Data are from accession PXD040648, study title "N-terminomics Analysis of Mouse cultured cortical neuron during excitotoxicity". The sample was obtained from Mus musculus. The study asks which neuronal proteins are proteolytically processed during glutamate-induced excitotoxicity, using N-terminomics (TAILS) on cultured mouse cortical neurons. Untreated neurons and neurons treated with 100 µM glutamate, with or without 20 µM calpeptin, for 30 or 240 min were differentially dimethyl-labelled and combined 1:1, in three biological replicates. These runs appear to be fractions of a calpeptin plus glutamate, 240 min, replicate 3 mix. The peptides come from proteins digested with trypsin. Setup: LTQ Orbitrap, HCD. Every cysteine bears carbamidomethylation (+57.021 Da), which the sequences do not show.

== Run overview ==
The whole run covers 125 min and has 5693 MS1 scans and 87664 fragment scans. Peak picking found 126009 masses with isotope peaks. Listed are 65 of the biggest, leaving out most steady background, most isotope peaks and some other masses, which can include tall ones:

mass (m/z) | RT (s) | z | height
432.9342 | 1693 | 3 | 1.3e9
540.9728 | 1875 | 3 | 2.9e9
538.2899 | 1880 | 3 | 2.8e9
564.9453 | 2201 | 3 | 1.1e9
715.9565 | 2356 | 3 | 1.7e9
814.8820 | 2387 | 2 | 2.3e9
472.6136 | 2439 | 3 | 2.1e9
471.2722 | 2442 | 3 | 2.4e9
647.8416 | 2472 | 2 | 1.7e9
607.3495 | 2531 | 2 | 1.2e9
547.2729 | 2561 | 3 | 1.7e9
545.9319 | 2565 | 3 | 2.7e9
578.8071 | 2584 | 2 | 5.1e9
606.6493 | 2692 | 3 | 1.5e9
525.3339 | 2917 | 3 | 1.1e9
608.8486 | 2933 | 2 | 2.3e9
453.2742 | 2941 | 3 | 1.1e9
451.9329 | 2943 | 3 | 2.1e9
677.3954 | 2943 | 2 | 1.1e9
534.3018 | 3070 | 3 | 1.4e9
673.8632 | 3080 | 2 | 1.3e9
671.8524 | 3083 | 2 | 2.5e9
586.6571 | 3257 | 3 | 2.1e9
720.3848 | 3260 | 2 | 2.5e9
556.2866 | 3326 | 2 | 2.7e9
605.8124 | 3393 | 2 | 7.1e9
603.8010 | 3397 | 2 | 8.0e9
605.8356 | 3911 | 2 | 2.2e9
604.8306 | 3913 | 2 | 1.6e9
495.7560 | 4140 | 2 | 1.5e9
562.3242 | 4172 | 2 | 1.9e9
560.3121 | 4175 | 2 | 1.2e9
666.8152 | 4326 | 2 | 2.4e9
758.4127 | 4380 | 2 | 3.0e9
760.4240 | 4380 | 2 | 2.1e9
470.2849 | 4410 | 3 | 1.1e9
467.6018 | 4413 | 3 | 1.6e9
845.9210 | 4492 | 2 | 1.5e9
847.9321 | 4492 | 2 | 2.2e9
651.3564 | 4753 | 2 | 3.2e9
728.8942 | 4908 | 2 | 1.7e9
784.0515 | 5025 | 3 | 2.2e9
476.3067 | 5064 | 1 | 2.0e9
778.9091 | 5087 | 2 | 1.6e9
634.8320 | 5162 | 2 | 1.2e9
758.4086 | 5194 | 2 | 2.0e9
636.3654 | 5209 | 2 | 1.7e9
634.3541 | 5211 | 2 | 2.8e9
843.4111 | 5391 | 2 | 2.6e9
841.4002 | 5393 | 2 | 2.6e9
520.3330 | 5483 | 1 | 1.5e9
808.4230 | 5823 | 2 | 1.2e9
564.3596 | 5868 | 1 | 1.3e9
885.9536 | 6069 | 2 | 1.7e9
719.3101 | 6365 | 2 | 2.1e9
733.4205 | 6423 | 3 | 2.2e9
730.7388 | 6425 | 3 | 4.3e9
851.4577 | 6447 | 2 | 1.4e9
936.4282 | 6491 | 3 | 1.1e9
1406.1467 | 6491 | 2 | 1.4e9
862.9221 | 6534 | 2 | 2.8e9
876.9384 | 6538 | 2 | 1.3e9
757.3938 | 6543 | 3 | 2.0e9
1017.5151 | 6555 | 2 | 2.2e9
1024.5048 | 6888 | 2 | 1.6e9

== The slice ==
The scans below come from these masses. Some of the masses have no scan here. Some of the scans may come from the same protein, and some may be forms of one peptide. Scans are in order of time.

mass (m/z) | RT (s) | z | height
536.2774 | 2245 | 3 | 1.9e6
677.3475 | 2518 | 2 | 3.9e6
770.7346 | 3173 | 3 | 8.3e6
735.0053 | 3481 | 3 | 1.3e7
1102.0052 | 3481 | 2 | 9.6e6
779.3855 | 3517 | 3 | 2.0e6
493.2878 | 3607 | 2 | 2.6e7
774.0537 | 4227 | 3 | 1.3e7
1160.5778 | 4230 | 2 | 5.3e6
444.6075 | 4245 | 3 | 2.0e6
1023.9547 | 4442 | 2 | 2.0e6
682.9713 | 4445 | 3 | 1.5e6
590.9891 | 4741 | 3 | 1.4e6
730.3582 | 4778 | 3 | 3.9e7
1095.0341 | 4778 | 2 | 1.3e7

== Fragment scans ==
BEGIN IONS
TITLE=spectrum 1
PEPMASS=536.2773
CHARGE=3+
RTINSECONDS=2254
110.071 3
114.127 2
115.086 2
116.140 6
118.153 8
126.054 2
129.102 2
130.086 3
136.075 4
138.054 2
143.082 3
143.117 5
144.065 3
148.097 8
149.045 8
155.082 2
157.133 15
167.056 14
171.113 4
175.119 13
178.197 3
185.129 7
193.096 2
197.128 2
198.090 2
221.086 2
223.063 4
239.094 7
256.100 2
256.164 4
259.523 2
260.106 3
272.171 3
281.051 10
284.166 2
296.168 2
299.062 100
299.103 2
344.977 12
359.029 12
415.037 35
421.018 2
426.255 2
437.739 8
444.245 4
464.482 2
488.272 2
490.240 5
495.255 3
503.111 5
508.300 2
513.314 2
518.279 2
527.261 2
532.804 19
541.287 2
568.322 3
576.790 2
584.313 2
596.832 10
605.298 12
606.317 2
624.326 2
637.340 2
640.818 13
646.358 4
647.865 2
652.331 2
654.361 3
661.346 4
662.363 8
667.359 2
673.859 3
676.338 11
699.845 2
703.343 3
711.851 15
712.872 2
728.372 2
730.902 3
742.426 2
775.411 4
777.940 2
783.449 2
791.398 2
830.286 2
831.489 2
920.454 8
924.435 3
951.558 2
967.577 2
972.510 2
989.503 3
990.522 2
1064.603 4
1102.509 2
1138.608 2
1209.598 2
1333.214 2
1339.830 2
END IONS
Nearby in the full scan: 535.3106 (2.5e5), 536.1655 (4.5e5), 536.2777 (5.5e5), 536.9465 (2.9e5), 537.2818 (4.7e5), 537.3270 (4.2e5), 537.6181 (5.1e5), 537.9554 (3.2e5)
Candidates, best first: {"ALAAAGYDVEK(+28.03)NNSR": "highly likely, 90%"}
Source protein: Histone H1.3 (H1-3, P43277) (or a close relative)
Fragment annotation: 136.08 (imm Y); 157.13 (a2); 175.12 (y1); 185.13 (b2); 256.16 (b3); 437.74 (y7++); 490.24 (y4); 495.26 (y8++); 576.79 (y9++); 605.30 (y10++); 640.82 (y11++); 646.36 (y5); 676.34 (y12++); 703.34 (y13-NH3++); 711.85 (y13++); 775.41 (y6); 989.50 (y8); 1209.60 (y10)

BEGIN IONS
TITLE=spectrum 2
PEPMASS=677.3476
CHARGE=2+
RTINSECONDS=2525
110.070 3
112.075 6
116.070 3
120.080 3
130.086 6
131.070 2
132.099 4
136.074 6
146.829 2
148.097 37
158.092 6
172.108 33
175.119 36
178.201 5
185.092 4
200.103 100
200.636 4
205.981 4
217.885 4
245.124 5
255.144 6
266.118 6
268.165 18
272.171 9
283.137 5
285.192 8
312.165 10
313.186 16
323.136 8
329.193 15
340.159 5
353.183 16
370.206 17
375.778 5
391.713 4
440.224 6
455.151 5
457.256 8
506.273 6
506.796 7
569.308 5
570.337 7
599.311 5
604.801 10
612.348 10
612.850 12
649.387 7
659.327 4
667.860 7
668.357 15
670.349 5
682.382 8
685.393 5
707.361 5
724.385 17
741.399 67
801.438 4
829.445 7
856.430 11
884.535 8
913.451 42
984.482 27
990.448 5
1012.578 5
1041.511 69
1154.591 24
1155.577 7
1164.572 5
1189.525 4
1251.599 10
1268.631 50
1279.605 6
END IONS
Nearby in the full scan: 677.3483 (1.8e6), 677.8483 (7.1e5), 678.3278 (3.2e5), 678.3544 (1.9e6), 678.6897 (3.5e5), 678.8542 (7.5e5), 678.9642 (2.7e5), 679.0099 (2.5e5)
Candidates, best first: {"(+28.03)-GGGLGQGVQGDAGPR": "highly likely, 85%", "something unlisted": "less likely, 15%"}
Source protein: WW domain-containing protein (Yap1, Q3U046)
Fragment annotation: 158.09 (y1-NH3); 172.11 (a3); 175.12 (y1); 200.10 (b3); 255.14 (y2-NH3); 272.17 (y2); 285.19 (a4); 312.17 (y3-NH3); 313.19 (b4); 329.19 (y3); 370.21 (b5); 856.43 (y9); 984.48 (y10); 1041.51 (y11); 1154.59 (y12); 1251.60 (y14-NH3); 1268.63 (y14)

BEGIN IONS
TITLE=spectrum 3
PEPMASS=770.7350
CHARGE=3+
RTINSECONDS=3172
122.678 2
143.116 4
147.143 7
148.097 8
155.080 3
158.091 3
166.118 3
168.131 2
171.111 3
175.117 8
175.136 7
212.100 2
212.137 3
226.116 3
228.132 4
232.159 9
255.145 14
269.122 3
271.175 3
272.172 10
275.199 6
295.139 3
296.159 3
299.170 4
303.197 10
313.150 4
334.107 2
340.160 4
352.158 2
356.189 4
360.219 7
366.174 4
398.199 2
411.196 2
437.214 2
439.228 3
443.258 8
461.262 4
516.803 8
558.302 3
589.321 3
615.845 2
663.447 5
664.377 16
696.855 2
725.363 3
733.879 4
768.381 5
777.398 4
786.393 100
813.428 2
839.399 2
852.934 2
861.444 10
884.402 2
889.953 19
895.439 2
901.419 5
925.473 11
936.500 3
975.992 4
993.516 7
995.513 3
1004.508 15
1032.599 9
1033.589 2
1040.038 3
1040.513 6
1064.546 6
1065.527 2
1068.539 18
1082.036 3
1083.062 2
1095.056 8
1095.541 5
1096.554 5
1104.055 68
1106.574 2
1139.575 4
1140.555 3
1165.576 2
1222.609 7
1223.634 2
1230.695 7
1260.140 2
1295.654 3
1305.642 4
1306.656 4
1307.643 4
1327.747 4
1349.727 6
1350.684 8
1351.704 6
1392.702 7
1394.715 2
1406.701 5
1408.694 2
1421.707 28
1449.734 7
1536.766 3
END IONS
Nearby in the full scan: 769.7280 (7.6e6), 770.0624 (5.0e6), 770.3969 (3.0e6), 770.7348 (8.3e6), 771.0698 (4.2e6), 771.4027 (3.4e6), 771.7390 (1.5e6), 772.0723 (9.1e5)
Candidates, best first: {"(+32.06)-AAGAGTAGPASGPGVVRDPMASQPR": "highly likely, 90%"}
Source protein: Telomeric repeat-binding factor 2 (Terf2, O35144)
Fragment annotation: 147.14 (a2); 155.08 (int. GP); 158.09 (y1-NH3); 175.12 (y1); 175.14 (b2); 232.16 (b3); 255.15 (y2-NH3); 272.17 (y2); 295.14 (int. SQP-H2O); 303.20 (b4); 313.15 (int. SQP); 360.22 (b5); 443.26 (b6-H2O); 461.26 (b6); 558.30 (y5); 589.32 (b8); 696.86 (y13-NH3++); 725.36 (y14-NH3++); 733.88 (y14++); 768.38 (y7-H2O); 777.40 (y15++); 786.39 (y7); 852.93 (y17-NH3++); 861.44 (y17++); 884.40 (y8-NH3); 889.95 (y18++); 901.42 (y8); 925.47 (y19++); 975.99 (y20++); 995.51 (y21-H2O++); 1004.51 (y21++); 1040.04 (y22++); 1068.54 (b24++); 1095.06 (y24-H2O++); 1095.54 (y24-NH3++); 1104.06 (y24++); 1139.58 (y10-NH3); 1295.65 (y12-NH3); 1392.70 (y13-NH3); 1449.73 (y14-NH3); 1536.77 (y15-NH3)

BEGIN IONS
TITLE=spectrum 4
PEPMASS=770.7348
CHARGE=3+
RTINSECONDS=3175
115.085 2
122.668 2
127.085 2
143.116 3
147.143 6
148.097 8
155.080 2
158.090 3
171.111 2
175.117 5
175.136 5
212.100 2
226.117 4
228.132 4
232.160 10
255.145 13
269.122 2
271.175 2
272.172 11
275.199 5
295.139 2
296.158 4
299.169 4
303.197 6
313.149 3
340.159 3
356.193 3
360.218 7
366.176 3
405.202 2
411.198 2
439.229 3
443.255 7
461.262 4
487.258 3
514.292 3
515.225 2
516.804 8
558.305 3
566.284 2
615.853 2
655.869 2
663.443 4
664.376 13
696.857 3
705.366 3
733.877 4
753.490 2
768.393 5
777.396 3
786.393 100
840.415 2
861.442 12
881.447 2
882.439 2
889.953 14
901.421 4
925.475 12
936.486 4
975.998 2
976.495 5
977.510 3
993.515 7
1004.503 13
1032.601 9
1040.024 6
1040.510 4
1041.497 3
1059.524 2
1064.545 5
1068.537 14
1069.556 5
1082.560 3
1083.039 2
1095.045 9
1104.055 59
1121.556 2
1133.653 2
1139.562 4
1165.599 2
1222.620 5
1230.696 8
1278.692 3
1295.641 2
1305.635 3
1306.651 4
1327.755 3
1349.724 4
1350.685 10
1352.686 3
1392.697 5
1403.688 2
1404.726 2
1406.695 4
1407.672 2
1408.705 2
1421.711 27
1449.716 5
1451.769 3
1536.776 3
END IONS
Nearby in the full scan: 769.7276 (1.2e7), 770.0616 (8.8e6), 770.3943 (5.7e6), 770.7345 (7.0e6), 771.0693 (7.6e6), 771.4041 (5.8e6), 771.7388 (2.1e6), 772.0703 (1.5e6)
The same precursor as scan 3 and at about the same time. The peaks in common include that scan's y15++, y17++, y18++, y19++, y20++, y21++, y22++ and y24++.
Candidates, best first: {"(+32.06)-AAGAGTAGPASGPGVVRDPMASQPR": "highly likely, 90%"}
Source protein: Telomeric repeat-binding factor 2 (Terf2, O35144)
Fragment annotation: 127.09 (int. GP-CO); 147.14 (a2); 155.08 (int. GP); 158.09 (y1-NH3); 175.12 (y1); 175.14 (b2); 226.12 (int. QP); 232.16 (b3); 255.15 (y2-NH3); 272.17 (y2); 275.20 (a4); 295.14 (int. SQP-H2O); 303.20 (b4); 313.15 (int. SQP); 360.22 (b5); 443.26 (b6-H2O); 461.26 (b6); 487.26 (y4); 514.29 (b7-H2O); 515.23 (int. PMASQ); 558.31 (y5); 696.86 (y13-NH3++); 705.37 (y13++); 733.88 (y14++); 777.40 (y15++); 786.39 (y7); 861.44 (y17++); 881.45 (y18-NH3++); 889.95 (y18++); 901.42 (y8); 925.48 (y19++); 976.00 (y20++); 976.50 (y20++ M+1); 1004.50 (y21++); 1040.02 (y22++); 1068.54 (b24++); 1095.05 (y24-H2O++); 1104.06 (y24++); 1139.56 (y10-NH3); 1295.64 (y12-NH3); 1392.70 (y13-NH3); 1449.72 (y14-NH3); 1536.78 (y15-NH3)

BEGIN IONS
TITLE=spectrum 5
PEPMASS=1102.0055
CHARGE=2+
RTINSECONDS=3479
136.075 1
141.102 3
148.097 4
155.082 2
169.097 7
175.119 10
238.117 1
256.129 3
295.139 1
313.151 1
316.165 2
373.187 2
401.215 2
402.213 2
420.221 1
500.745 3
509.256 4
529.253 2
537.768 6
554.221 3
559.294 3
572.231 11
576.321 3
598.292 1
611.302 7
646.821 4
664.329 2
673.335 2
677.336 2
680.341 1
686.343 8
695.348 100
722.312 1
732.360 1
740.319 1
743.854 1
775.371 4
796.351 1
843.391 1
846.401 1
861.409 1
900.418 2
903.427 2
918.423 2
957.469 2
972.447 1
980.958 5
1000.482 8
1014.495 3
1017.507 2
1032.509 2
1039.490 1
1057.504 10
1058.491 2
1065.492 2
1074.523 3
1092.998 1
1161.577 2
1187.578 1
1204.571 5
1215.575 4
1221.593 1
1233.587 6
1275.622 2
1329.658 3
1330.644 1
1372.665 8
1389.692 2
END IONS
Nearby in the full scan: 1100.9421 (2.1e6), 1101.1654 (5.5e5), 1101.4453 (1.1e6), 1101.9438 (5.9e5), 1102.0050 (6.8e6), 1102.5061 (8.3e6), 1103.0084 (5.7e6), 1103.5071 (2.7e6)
Candidates, best first: {"(+42.01)-AEPGTGSGDPAFGPGASESGTRR": "highly likely, 90%"}
Source protein: Scaffold attachment factor B2 (Safb2, Q80YR5)
Fragment annotation: 141.10 (int. PA-CO); 155.08 (int. PG); 169.10 (int. PA); 175.12 (y1); 238.12 (int. PGT-H2O); 256.13 (int. PGT); 313.15 (int. PGTG); 316.17 (int. PAF); 373.19 (int. PAFG); 402.21 (int. SGTR); 529.25 (y11-NH3++); 537.77 (y11++); 559.29 (y5-NH3); 576.32 (y5); 611.30 (y12++); 646.82 (y13++); 686.34 (y14-H2O++); 695.35 (y14++); 743.85 (y15-H2O++); 775.37 (y7-NH3); 846.40 (y8-NH3); 903.43 (y9-NH3); 972.45 (y21-NH3++); 980.96 (y21++); 1000.48 (y10-NH3); 1017.51 (y10); 1057.50 (y11-NH3); 1074.52 (y11); 1093.00 (precursor-H2O++); 1204.57 (y12-NH3); 1221.59 (y12); 1372.67 (y14-NH3); 1389.69 (y14)

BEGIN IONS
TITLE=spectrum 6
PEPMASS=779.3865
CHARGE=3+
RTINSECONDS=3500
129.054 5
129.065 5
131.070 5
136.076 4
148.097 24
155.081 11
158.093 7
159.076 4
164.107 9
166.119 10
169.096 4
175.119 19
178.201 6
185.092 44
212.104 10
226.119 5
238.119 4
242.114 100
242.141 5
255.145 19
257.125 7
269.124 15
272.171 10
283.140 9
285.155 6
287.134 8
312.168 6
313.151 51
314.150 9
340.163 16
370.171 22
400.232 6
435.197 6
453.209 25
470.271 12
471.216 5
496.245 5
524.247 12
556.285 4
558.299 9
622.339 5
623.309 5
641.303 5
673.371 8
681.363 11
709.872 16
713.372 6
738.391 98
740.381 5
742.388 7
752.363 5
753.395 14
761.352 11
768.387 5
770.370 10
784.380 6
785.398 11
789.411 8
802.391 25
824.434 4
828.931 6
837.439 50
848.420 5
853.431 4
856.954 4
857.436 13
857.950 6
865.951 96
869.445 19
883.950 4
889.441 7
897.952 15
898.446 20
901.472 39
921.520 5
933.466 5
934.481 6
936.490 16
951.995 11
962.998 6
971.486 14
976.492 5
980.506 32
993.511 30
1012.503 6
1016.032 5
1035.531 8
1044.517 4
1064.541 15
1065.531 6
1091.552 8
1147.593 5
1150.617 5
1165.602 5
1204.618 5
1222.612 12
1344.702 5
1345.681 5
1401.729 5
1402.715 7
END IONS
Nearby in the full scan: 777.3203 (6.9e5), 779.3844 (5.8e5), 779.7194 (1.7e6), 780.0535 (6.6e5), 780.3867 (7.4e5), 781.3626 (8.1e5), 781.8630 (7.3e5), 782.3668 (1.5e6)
Compared with scan 3, the neutral mass is about 25.95 Da heavier. Recurring here: that scan's y1, y2 and y5.
Candidates, best first: {"(+42.01)-AAGAGTAGPASGPGVVRDPM(+15.99)ASQPR": "almost certain, 99%"}
Source protein: Telomeric repeat-binding factor 2 (Terf2, O35144)
Fragment annotation: 158.09 (y1-NH3); 175.12 (y1); 185.09 (b2); 212.10 (int. GPG); 226.12 (int. AGP); 242.11 (b3); 255.15 (y2-NH3); 257.13 (int. AGAG); 269.12 (int. ASQ-H2O); 272.17 (y2); 285.16 (a4); 287.13 (int. ASQ); 313.15 (b4); 370.17 (b5); 400.23 (y3); 453.21 (b6-H2O); 470.27 (int. VVRD); 471.22 (b6); 524.25 (b7-H2O); 558.30 (y5); 681.36 (y13-CH4SO++); 713.37 (y13++); 738.39 (y7-CH4SO); 753.40 (y15-CH4SO++); 784.38 (y7-H2O); 785.40 (y15++); 802.39 (y7); 837.44 (y17-CH4SO++); 865.95 (y18-CH4SO++); 869.45 (y17++); 889.44 (y18-NH3++); 897.95 (y18++); 898.45 (y18++ M+1); 901.47 (y19-CH4SO++); 933.47 (y19++); 980.51 (y21-CH4SO++); 1012.50 (y21++); 1401.73 (b17-H2O); 1402.72 (b17-NH3)

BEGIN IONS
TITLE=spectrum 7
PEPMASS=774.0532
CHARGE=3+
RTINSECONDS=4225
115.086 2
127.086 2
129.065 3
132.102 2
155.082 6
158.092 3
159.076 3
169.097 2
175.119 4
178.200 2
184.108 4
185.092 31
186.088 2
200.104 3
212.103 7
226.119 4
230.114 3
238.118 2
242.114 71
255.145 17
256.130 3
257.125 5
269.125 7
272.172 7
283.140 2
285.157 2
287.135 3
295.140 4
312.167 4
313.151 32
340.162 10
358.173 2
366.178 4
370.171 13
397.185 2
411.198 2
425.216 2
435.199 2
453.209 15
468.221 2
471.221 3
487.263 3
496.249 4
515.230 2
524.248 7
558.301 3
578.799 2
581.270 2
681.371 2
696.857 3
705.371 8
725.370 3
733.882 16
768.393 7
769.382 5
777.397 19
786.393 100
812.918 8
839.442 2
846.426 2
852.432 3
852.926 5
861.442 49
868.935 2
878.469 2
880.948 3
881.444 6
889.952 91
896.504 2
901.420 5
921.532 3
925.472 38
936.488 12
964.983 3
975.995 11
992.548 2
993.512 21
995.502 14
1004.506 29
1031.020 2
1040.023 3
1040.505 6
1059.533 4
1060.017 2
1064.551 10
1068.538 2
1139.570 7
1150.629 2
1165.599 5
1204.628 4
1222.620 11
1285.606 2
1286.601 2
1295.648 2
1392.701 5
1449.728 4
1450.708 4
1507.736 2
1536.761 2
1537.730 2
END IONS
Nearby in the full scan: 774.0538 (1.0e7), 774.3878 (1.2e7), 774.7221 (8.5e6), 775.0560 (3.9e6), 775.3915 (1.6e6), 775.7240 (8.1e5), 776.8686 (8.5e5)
Relative to scan 6, the neutral mass is about 16.00 Da lighter. The peaks in common include that scan's b2, b3, b4, b5, b6, y1, y2 and y5. Moved by the same mass, divided by the ion's charge: that scan's y7 to 786.39, y13++ to 705.37, y15++ to 777.40, y17++ to 861.44, y18++ to 889.95.
Candidates, best first: {"(+42.01)-AAGAGTAGPASGPGVVRDPMASQPR": "almost certain, 99%"}
Source protein: Telomeric repeat-binding factor 2 (Terf2, O35144)
Fragment annotation: 127.09 (int. GP-CO); 129.07 (int. AG); 155.08 (int. GP); 158.09 (y1-NH3); 159.08 (int. GT); 169.10 (int. PA); 175.12 (y1); 185.09 (b2); 186.09 (int. GAG); 200.10 (int. AGA); 212.10 (int. GPG); 226.12 (int. QP); 230.11 (int. AGT); 238.12 (int. PAS-H2O); 242.11 (b3); 255.15 (y2-NH3); 256.13 (int. PAS); 257.13 (int. AGAG); 269.13 (int. ASQ-H2O); 272.17 (y2); 285.16 (a4); 287.14 (int. ASQ); 295.14 (b4-H2O); 313.15 (b4); 370.17 (b5); 453.21 (b6-H2O); 471.22 (b6); 487.26 (y4); 515.23 (int. PMASQ); 524.25 (b7-H2O); 558.30 (y5); 578.80 (y10++); 581.27 (b8-H2O); 696.86 (y13-NH3++); 705.37 (y13++); 725.37 (y14-NH3++); 733.88 (y14++); 777.40 (y15++); 786.39 (y7); 812.92 (y16++); 852.43 (y17-H2O++); 852.93 (y17-NH3++); 861.44 (y17++); 880.95 (y18-H2O++); 881.44 (y18-NH3++); 889.95 (y18++); 901.42 (y8); 925.47 (y19++); 976.00 (y20++); 995.50 (y21-H2O++); 1004.51 (y21++); 1031.02 (y22-H2O++); 1040.02 (y22++); 1040.51 (y9-NH3); 1059.53 (y23-H2O++); 1060.02 (y23-NH3++); 1068.54 (y23++); 1139.57 (y10-NH3); 1295.65 (y12-NH3); 1392.70 (y13-NH3); 1449.73 (y14-NH3); 1536.76 (y15-NH3)

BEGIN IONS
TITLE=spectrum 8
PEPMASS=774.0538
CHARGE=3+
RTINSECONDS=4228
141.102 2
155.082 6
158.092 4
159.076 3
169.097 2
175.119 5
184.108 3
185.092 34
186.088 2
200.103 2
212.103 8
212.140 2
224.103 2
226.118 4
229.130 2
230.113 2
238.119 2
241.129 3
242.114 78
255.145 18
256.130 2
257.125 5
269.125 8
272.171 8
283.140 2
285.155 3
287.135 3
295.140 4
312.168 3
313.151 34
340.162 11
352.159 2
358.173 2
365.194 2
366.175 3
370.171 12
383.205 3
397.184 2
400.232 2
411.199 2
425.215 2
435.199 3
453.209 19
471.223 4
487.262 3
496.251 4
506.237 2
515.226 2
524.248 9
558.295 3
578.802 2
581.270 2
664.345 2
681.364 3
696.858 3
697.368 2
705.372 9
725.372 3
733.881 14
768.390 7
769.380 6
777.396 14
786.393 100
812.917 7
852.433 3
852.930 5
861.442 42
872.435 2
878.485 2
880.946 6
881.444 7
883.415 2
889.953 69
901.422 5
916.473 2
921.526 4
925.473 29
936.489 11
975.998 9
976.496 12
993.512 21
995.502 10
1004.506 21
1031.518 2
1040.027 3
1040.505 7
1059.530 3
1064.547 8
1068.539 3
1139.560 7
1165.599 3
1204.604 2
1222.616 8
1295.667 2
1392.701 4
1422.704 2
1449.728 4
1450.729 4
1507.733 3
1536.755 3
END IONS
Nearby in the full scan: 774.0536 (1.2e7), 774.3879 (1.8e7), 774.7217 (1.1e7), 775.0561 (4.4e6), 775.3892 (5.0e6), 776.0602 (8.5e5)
Same precursor as scan 7 and at about the same time. The peaks in common include scan 7's y16++, y17++, y18++, y19++, y20++, y21++, y22++ and y23++.
Candidates, best first: {"(+42.01)-AAGAGTAGPASGPGVVRDPMASQPR": "almost certain, 99%"}
Source protein: Telomeric repeat-binding factor 2 (Terf2, O35144)
Fragment annotation: 141.10 (int. PA-CO); 155.08 (int. GP); 158.09 (y1-NH3); 159.08 (int. GT); 169.10 (int. PA); 175.12 (y1); 185.09 (b2); 186.09 (int. GAG); 200.10 (int. AGA); 212.10 (int. GPG); 224.10 (b3-H2O); 226.12 (int. QP); 230.11 (int. AGT); 238.12 (int. PAS-H2O); 242.11 (b3); 255.15 (y2-NH3); 256.13 (int. PAS); 257.13 (int. AGAG); 269.13 (int. ASQ-H2O); 272.17 (y2); 285.16 (a4); 287.14 (int. ASQ); 295.14 (b4-H2O); 313.15 (b4); 352.16 (b5-H2O); 370.17 (b5); 383.21 (y3-NH3); 400.23 (y3); 453.21 (b6-H2O); 471.22 (b6); 487.26 (y4); 515.23 (int. PMASQ); 524.25 (b7-H2O); 558.30 (y5); 578.80 (y10++); 581.27 (b8-H2O); 696.86 (y13-NH3++); 705.37 (y13++); 725.37 (y14-NH3++); 733.88 (y14++); 777.40 (y15++); 786.39 (y7); 812.92 (y16++); 852.43 (y17-H2O++); 852.93 (y17-NH3++); 861.44 (y17++); 880.95 (y18-H2O++); 881.44 (y18-NH3++); 883.42 (y8-H2O); 889.95 (y18++); 901.42 (y8); 916.47 (y19-H2O++); 925.47 (y19++); 976.00 (y20++); 976.50 (y20++ M+1); 995.50 (y21-H2O++); 1004.51 (y21++); 1031.52 (y22-NH3++); 1040.03 (y22++); 1040.51 (y9-NH3); 1059.53 (y23-H2O++); 1068.54 (y23++); 1139.56 (y10-NH3); 1392.70 (y13-NH3); 1449.73 (y14-NH3); 1450.73 (y14-NH3 M+1); 1536.76 (y15-NH3)

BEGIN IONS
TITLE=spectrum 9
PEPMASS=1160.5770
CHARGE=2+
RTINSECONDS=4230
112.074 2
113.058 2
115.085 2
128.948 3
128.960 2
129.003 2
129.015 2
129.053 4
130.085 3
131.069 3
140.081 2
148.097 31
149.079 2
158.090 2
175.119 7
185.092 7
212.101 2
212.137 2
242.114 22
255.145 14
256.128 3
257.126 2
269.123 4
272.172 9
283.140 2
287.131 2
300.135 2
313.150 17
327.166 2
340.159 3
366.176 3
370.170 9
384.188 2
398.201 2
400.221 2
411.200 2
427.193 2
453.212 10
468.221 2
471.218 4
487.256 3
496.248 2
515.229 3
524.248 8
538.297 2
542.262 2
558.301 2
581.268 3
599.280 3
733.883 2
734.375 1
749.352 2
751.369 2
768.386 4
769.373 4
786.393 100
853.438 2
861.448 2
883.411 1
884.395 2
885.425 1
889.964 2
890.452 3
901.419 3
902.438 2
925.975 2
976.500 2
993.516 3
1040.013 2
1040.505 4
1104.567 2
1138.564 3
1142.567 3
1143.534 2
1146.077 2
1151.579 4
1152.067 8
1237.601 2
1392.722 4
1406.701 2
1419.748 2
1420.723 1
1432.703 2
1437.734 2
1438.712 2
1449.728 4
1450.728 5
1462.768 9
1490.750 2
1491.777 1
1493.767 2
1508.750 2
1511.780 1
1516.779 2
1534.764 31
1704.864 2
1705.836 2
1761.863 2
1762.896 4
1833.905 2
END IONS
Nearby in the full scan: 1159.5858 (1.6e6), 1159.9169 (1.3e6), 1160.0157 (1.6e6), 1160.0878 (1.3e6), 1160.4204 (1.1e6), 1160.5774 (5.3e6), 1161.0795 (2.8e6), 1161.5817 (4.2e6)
Same neutral mass as scan 8, at another charge and at about the same time. Shared peaks include scan 8's y4, y5, y7, y8, y14++, y17++, y18++ and y22++.
Candidates, best first: {"(+42.01)-AAGAGTAGPASGPGVVRDPMASQPR": "almost certain, 99%"}
Source protein: Telomeric repeat-binding factor 2 (Terf2, O35144)
Fragment annotation: 158.09 (y1-NH3); 175.12 (y1); 185.09 (b2); 212.10 (int. GPG); 242.11 (b3); 255.15 (y2-NH3); 256.13 (int. PAS); 257.13 (int. AGAG); 272.17 (y2); 300.14 (int. PMA); 313.15 (b4); 327.17 (int. TAGP); 370.17 (b5); 384.19 (int. ASQP); 453.21 (b6-H2O); 471.22 (b6); 487.26 (y4); 515.23 (int. PMASQ); 524.25 (b7-H2O); 542.26 (b7); 558.30 (y5); 581.27 (b8-H2O); 599.28 (b8); 733.88 (y14++); 749.35 (b10-H2O); 768.39 (y7-H2O); 769.37 (y7-NH3); 786.39 (y7); 861.45 (y17++); 883.41 (y8-H2O); 884.40 (y8-NH3); 889.96 (y18++); 901.42 (y8); 1040.01 (y22++); 1040.51 (y9-NH3); 1138.56 (y10-H2O); 1151.58 (precursor-H2O++); 1152.07 (precursor-NH3++); 1392.72 (y13-NH3); 1419.75 (b17); 1449.73 (y14-NH3); 1450.73 (y14-NH3 M+1); 1534.76 (b18); 1704.86 (y17-NH3); 1761.86 (y18-NH3); 1833.91 (b21)

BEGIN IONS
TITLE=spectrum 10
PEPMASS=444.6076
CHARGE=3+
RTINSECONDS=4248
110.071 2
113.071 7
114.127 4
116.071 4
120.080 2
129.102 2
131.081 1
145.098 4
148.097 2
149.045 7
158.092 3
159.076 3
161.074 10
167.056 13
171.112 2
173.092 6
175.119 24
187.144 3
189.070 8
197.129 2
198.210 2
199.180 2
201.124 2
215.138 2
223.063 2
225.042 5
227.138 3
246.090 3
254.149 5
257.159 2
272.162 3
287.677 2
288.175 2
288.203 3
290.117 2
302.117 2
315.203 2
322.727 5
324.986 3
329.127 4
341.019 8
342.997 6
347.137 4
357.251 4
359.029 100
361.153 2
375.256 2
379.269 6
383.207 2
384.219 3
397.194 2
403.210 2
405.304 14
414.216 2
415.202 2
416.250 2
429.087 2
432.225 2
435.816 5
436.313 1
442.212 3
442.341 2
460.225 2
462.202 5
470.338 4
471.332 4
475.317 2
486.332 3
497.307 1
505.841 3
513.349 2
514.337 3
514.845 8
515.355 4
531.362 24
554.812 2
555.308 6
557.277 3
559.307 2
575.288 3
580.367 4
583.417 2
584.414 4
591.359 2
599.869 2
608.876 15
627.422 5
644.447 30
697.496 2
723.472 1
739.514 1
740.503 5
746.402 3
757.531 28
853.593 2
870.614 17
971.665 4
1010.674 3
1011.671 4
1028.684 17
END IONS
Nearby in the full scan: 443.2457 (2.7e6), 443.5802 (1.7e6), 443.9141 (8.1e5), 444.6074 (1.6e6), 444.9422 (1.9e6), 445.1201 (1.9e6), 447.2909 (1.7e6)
Candidates, best first: {"(+28.03)-EM(+15.99)K(+28.03)NLLSK(+28.03)LR": "highly likely, 90%"}
Source protein: Regulator of G-protein signaling 7-binding protein (Rgs7bp, Q8BQP9)
Fragment annotation: 158.09 (y1-NH3); 175.12 (y1); 288.20 (y2); 322.73 (y5++); 357.25 (int. LSK(+28.03)); 379.27 (y6++); 470.34 (int. LLSK(+28.03)); 505.84 (y8-NH3++); 513.35 (y4-H2O); 514.34 (y4-NH3); 531.36 (y4); 557.28 (b4-H2O); 575.29 (b4); 627.42 (y5-NH3); 644.45 (y5); 739.51 (y6-H2O); 740.50 (y6-NH3); 757.53 (y6); 1010.67 (y8-NH3)

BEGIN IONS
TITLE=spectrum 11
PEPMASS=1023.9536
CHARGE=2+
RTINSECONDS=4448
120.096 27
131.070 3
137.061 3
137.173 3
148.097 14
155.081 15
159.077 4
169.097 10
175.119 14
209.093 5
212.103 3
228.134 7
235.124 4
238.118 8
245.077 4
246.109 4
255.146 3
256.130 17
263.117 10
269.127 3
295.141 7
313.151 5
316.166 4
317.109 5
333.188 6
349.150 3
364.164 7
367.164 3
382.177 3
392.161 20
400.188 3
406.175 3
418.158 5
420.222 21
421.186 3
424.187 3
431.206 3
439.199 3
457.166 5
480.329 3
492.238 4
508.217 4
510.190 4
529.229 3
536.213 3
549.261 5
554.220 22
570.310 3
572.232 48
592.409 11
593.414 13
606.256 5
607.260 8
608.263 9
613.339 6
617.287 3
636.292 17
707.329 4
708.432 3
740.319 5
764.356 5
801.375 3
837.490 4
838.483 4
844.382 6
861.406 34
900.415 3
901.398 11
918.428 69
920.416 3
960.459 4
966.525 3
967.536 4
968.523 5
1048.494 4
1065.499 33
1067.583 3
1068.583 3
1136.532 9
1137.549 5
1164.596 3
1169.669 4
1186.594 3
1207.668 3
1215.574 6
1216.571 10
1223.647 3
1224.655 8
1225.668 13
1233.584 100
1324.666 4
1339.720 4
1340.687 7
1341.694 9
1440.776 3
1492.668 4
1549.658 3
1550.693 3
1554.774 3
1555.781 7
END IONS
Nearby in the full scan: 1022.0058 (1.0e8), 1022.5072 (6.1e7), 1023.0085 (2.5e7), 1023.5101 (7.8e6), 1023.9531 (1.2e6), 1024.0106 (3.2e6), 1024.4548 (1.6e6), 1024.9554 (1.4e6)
Compared with scan 5, the neutral mass is about 156.10 Da lighter. The peaks in common include scan 5's y1. Shifted by that mass: that scan's y5 to 420.22 (y4 here), y10 to 861.41 (y9 here), y11 to 918.43 (y10 here), y12 to 1065.50 (y11 here), y14 to 1233.58 (y13 here).
Candidates, best first: {"(+42.01)-AEPGTGSGDPAFGPGASESGTR": "almost certain, 99%"}
Source protein: Scaffold attachment factor B2 (Safb2, Q80YR5)
Fragment annotation: 155.08 (int. PG); 159.08 (int. GT); 169.10 (int. PA); 175.12 (y1); 212.10 (int. GPG); 238.12 (int. PGT-H2O); 246.11 (int. TGS); 256.13 (int. PGT); 313.15 (int. PGTG); 316.17 (y3-NH3); 317.11 (int. GSGD); 333.19 (y3); 420.22 (y4); 549.26 (y5); 617.29 (y13++); 636.29 (y6); 707.33 (y7); 764.36 (y8); 844.38 (y9-NH3); 861.41 (y9); 900.42 (y10-H2O); 901.40 (y10-NH3); 918.43 (y10); 1065.50 (y11); 1136.53 (y12); 1215.57 (y13-H2O); 1216.57 (y13-NH3); 1233.58 (y13); 1492.67 (y16)

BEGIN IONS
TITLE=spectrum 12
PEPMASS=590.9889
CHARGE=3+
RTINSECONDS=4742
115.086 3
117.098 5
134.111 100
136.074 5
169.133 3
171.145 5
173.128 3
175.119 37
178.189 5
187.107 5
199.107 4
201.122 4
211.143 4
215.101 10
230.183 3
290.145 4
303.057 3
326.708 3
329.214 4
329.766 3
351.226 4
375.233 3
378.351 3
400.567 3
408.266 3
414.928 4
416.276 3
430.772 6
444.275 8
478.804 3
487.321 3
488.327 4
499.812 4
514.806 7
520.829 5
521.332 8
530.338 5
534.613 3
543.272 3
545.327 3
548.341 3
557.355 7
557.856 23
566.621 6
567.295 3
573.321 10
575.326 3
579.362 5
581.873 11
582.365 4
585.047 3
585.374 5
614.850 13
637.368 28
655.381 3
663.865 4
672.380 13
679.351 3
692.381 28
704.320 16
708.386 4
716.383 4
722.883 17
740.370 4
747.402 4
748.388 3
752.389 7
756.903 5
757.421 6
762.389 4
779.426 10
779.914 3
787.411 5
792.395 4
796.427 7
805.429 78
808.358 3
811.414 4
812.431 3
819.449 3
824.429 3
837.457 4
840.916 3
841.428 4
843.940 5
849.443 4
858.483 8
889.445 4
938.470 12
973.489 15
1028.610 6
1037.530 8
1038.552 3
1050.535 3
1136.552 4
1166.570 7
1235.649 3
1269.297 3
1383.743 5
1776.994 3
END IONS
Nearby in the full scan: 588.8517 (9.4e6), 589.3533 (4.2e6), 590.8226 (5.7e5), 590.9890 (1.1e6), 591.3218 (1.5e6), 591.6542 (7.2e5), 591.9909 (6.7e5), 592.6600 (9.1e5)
Candidates, best first: {"(+32.06)-EPEGK(+32.06)EVWDYVTVR": "highly likely, 90%"}
Source protein: Retinoid-inducible serine carboxypeptidase (Scpep1, Q920A5)
Fragment annotation: 134.11 (a1); 136.07 (imm Y); 173.13 (int. VT-CO); 175.12 (y1); 201.12 (int. VT); 375.23 (y3); 444.28 (int. PEGK(+32.06)); 637.37 (y5); 663.87 (y10++); 672.38 (int. PEGK(+32.06)EV); 692.38 (y11++); 740.37 (b12-H2O++); 748.39 (y12-NH3++); 752.39 (y6); 756.90 (y12++); 796.43 (y13-H2O++); 805.43 (y13++); 938.47 (y7); 1037.53 (y8); 1166.57 (y9); 1383.74 (y11)

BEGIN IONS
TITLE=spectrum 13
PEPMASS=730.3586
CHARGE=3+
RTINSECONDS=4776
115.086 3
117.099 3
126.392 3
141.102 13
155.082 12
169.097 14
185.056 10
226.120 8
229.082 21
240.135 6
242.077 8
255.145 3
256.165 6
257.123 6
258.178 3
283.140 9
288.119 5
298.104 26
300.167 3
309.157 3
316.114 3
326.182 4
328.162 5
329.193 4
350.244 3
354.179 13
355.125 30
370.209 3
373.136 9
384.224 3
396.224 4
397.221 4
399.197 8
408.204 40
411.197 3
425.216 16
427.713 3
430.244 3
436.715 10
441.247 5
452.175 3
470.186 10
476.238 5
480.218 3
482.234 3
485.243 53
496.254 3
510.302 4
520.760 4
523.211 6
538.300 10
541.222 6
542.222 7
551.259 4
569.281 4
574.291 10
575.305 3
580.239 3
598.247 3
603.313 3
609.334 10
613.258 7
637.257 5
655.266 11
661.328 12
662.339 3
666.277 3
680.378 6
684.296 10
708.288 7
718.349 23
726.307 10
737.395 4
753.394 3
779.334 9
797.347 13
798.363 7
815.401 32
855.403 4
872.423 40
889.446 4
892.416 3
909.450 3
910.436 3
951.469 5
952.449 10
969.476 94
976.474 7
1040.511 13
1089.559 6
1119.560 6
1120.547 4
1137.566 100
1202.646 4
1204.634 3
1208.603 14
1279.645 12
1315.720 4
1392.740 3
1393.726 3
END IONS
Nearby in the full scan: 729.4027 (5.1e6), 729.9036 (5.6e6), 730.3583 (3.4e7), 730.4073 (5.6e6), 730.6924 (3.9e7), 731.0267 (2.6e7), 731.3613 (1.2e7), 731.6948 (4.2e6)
Candidates, best first: {"(+42.01)-ADSGPAGGAALAAPAPGPGSGSTGPR": "almost certain, 99%"}
Source protein: Protein phosphatase 1 regulatory subunit 14B (Ppp1r14b, Q62084)
Fragment annotation: 141.10 (int. PA-CO); 155.08 (int. GP); 169.10 (int. PA); 226.12 (int. GPA); 229.08 (b2); 240.14 (int. AAP); 255.15 (y2-NH3); 256.17 (int. AAL); 257.12 (int. AGGA); 283.14 (int. GPAG); 288.12 (a3); 298.10 (b3-H2O); 309.16 (int. PGPG); 316.11 (b3); 329.19 (y3); 354.18 (int. PAGGA); 355.13 (b4-H2O); 373.14 (b4); 399.20 (y9-H2O++); 408.20 (y9++); 425.22 (int. PAGGAA); 427.71 (y10-H2O++); 430.24 (y4); 436.72 (y10++); 452.18 (b5-H2O); 470.19 (b5); 476.24 (y11-H2O++); 485.24 (y11++); 520.76 (y12++); 523.21 (b6-H2O); 541.22 (b6); 569.28 (y13++); 574.29 (y6); 580.24 (b7-H2O); 598.25 (b7); 637.26 (b8-H2O); 655.27 (b8); 661.33 (y7); 708.29 (b9-H2O); 718.35 (y8); 726.31 (b9); 779.33 (b10-H2O); 797.35 (b10); 815.40 (y9); 855.40 (y10-NH3); 872.42 (y10); 892.42 (b11-H2O); 910.44 (b11); 951.47 (y11-H2O); 952.45 (y11-NH3); 969.48 (y11); 1040.51 (y12); 1119.56 (y13-H2O); 1120.55 (y13-NH3); 1137.57 (y13); 1208.60 (y14); 1279.65 (y15)

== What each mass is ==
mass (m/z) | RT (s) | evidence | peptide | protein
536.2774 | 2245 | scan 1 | ALAAAGYDVEK(+28.03)NNSR | H1-3 (or a close relative)
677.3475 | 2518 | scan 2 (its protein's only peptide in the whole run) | (+28.03)-GGGLGQGVQGDAGPR | Yap1 (rests on one peptide)
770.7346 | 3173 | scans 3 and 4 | (+32.06)-AAGAGTAGPASGPGVVRDPMASQPR | Terf2
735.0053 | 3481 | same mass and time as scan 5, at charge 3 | (+42.01)-AEPGTGSGDPAFGPGASESGTRR | Safb2
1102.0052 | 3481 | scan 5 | (+42.01)-AEPGTGSGDPAFGPGASESGTRR | Safb2
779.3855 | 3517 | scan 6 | (+42.01)-AAGAGTAGPASGPGVVRDPM(+15.99)ASQPR | Terf2
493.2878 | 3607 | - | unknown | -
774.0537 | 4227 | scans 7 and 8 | (+42.01)-AAGAGTAGPASGPGVVRDPMASQPR | Terf2
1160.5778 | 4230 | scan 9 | (+42.01)-AAGAGTAGPASGPGVVRDPMASQPR | Terf2
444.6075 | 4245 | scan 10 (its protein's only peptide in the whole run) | (+28.03)-EM(+15.99)K(+28.03)NLLSK(+28.03)LR | Rgs7bp (rests on one peptide)
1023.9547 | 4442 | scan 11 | (+42.01)-AEPGTGSGDPAFGPGASESGTR | Safb2
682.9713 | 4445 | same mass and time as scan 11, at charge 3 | (+42.01)-AEPGTGSGDPAFGPGASESGTR | Safb2
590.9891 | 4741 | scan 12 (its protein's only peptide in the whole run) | (+32.06)-EPEGK(+32.06)EVWDYVTVR | Scpep1 (rests on one peptide)
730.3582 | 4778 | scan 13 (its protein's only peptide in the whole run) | (+42.01)-ADSGPAGGAALAAPAPGPGSGSTGPR | Ppp1r14b (rests on one peptide)
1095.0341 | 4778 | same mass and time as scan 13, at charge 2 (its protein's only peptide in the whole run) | (+42.01)-ADSGPAGGAALAAPAPGPGSGSTGPR | Ppp1r14b (rests on one peptide)

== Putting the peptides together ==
- Scans 5 and 11: 2 peptides of Scaffold attachment factor B2 (Safb2, Q80YR5). These scans cover residues 2-24 of its 991 residues.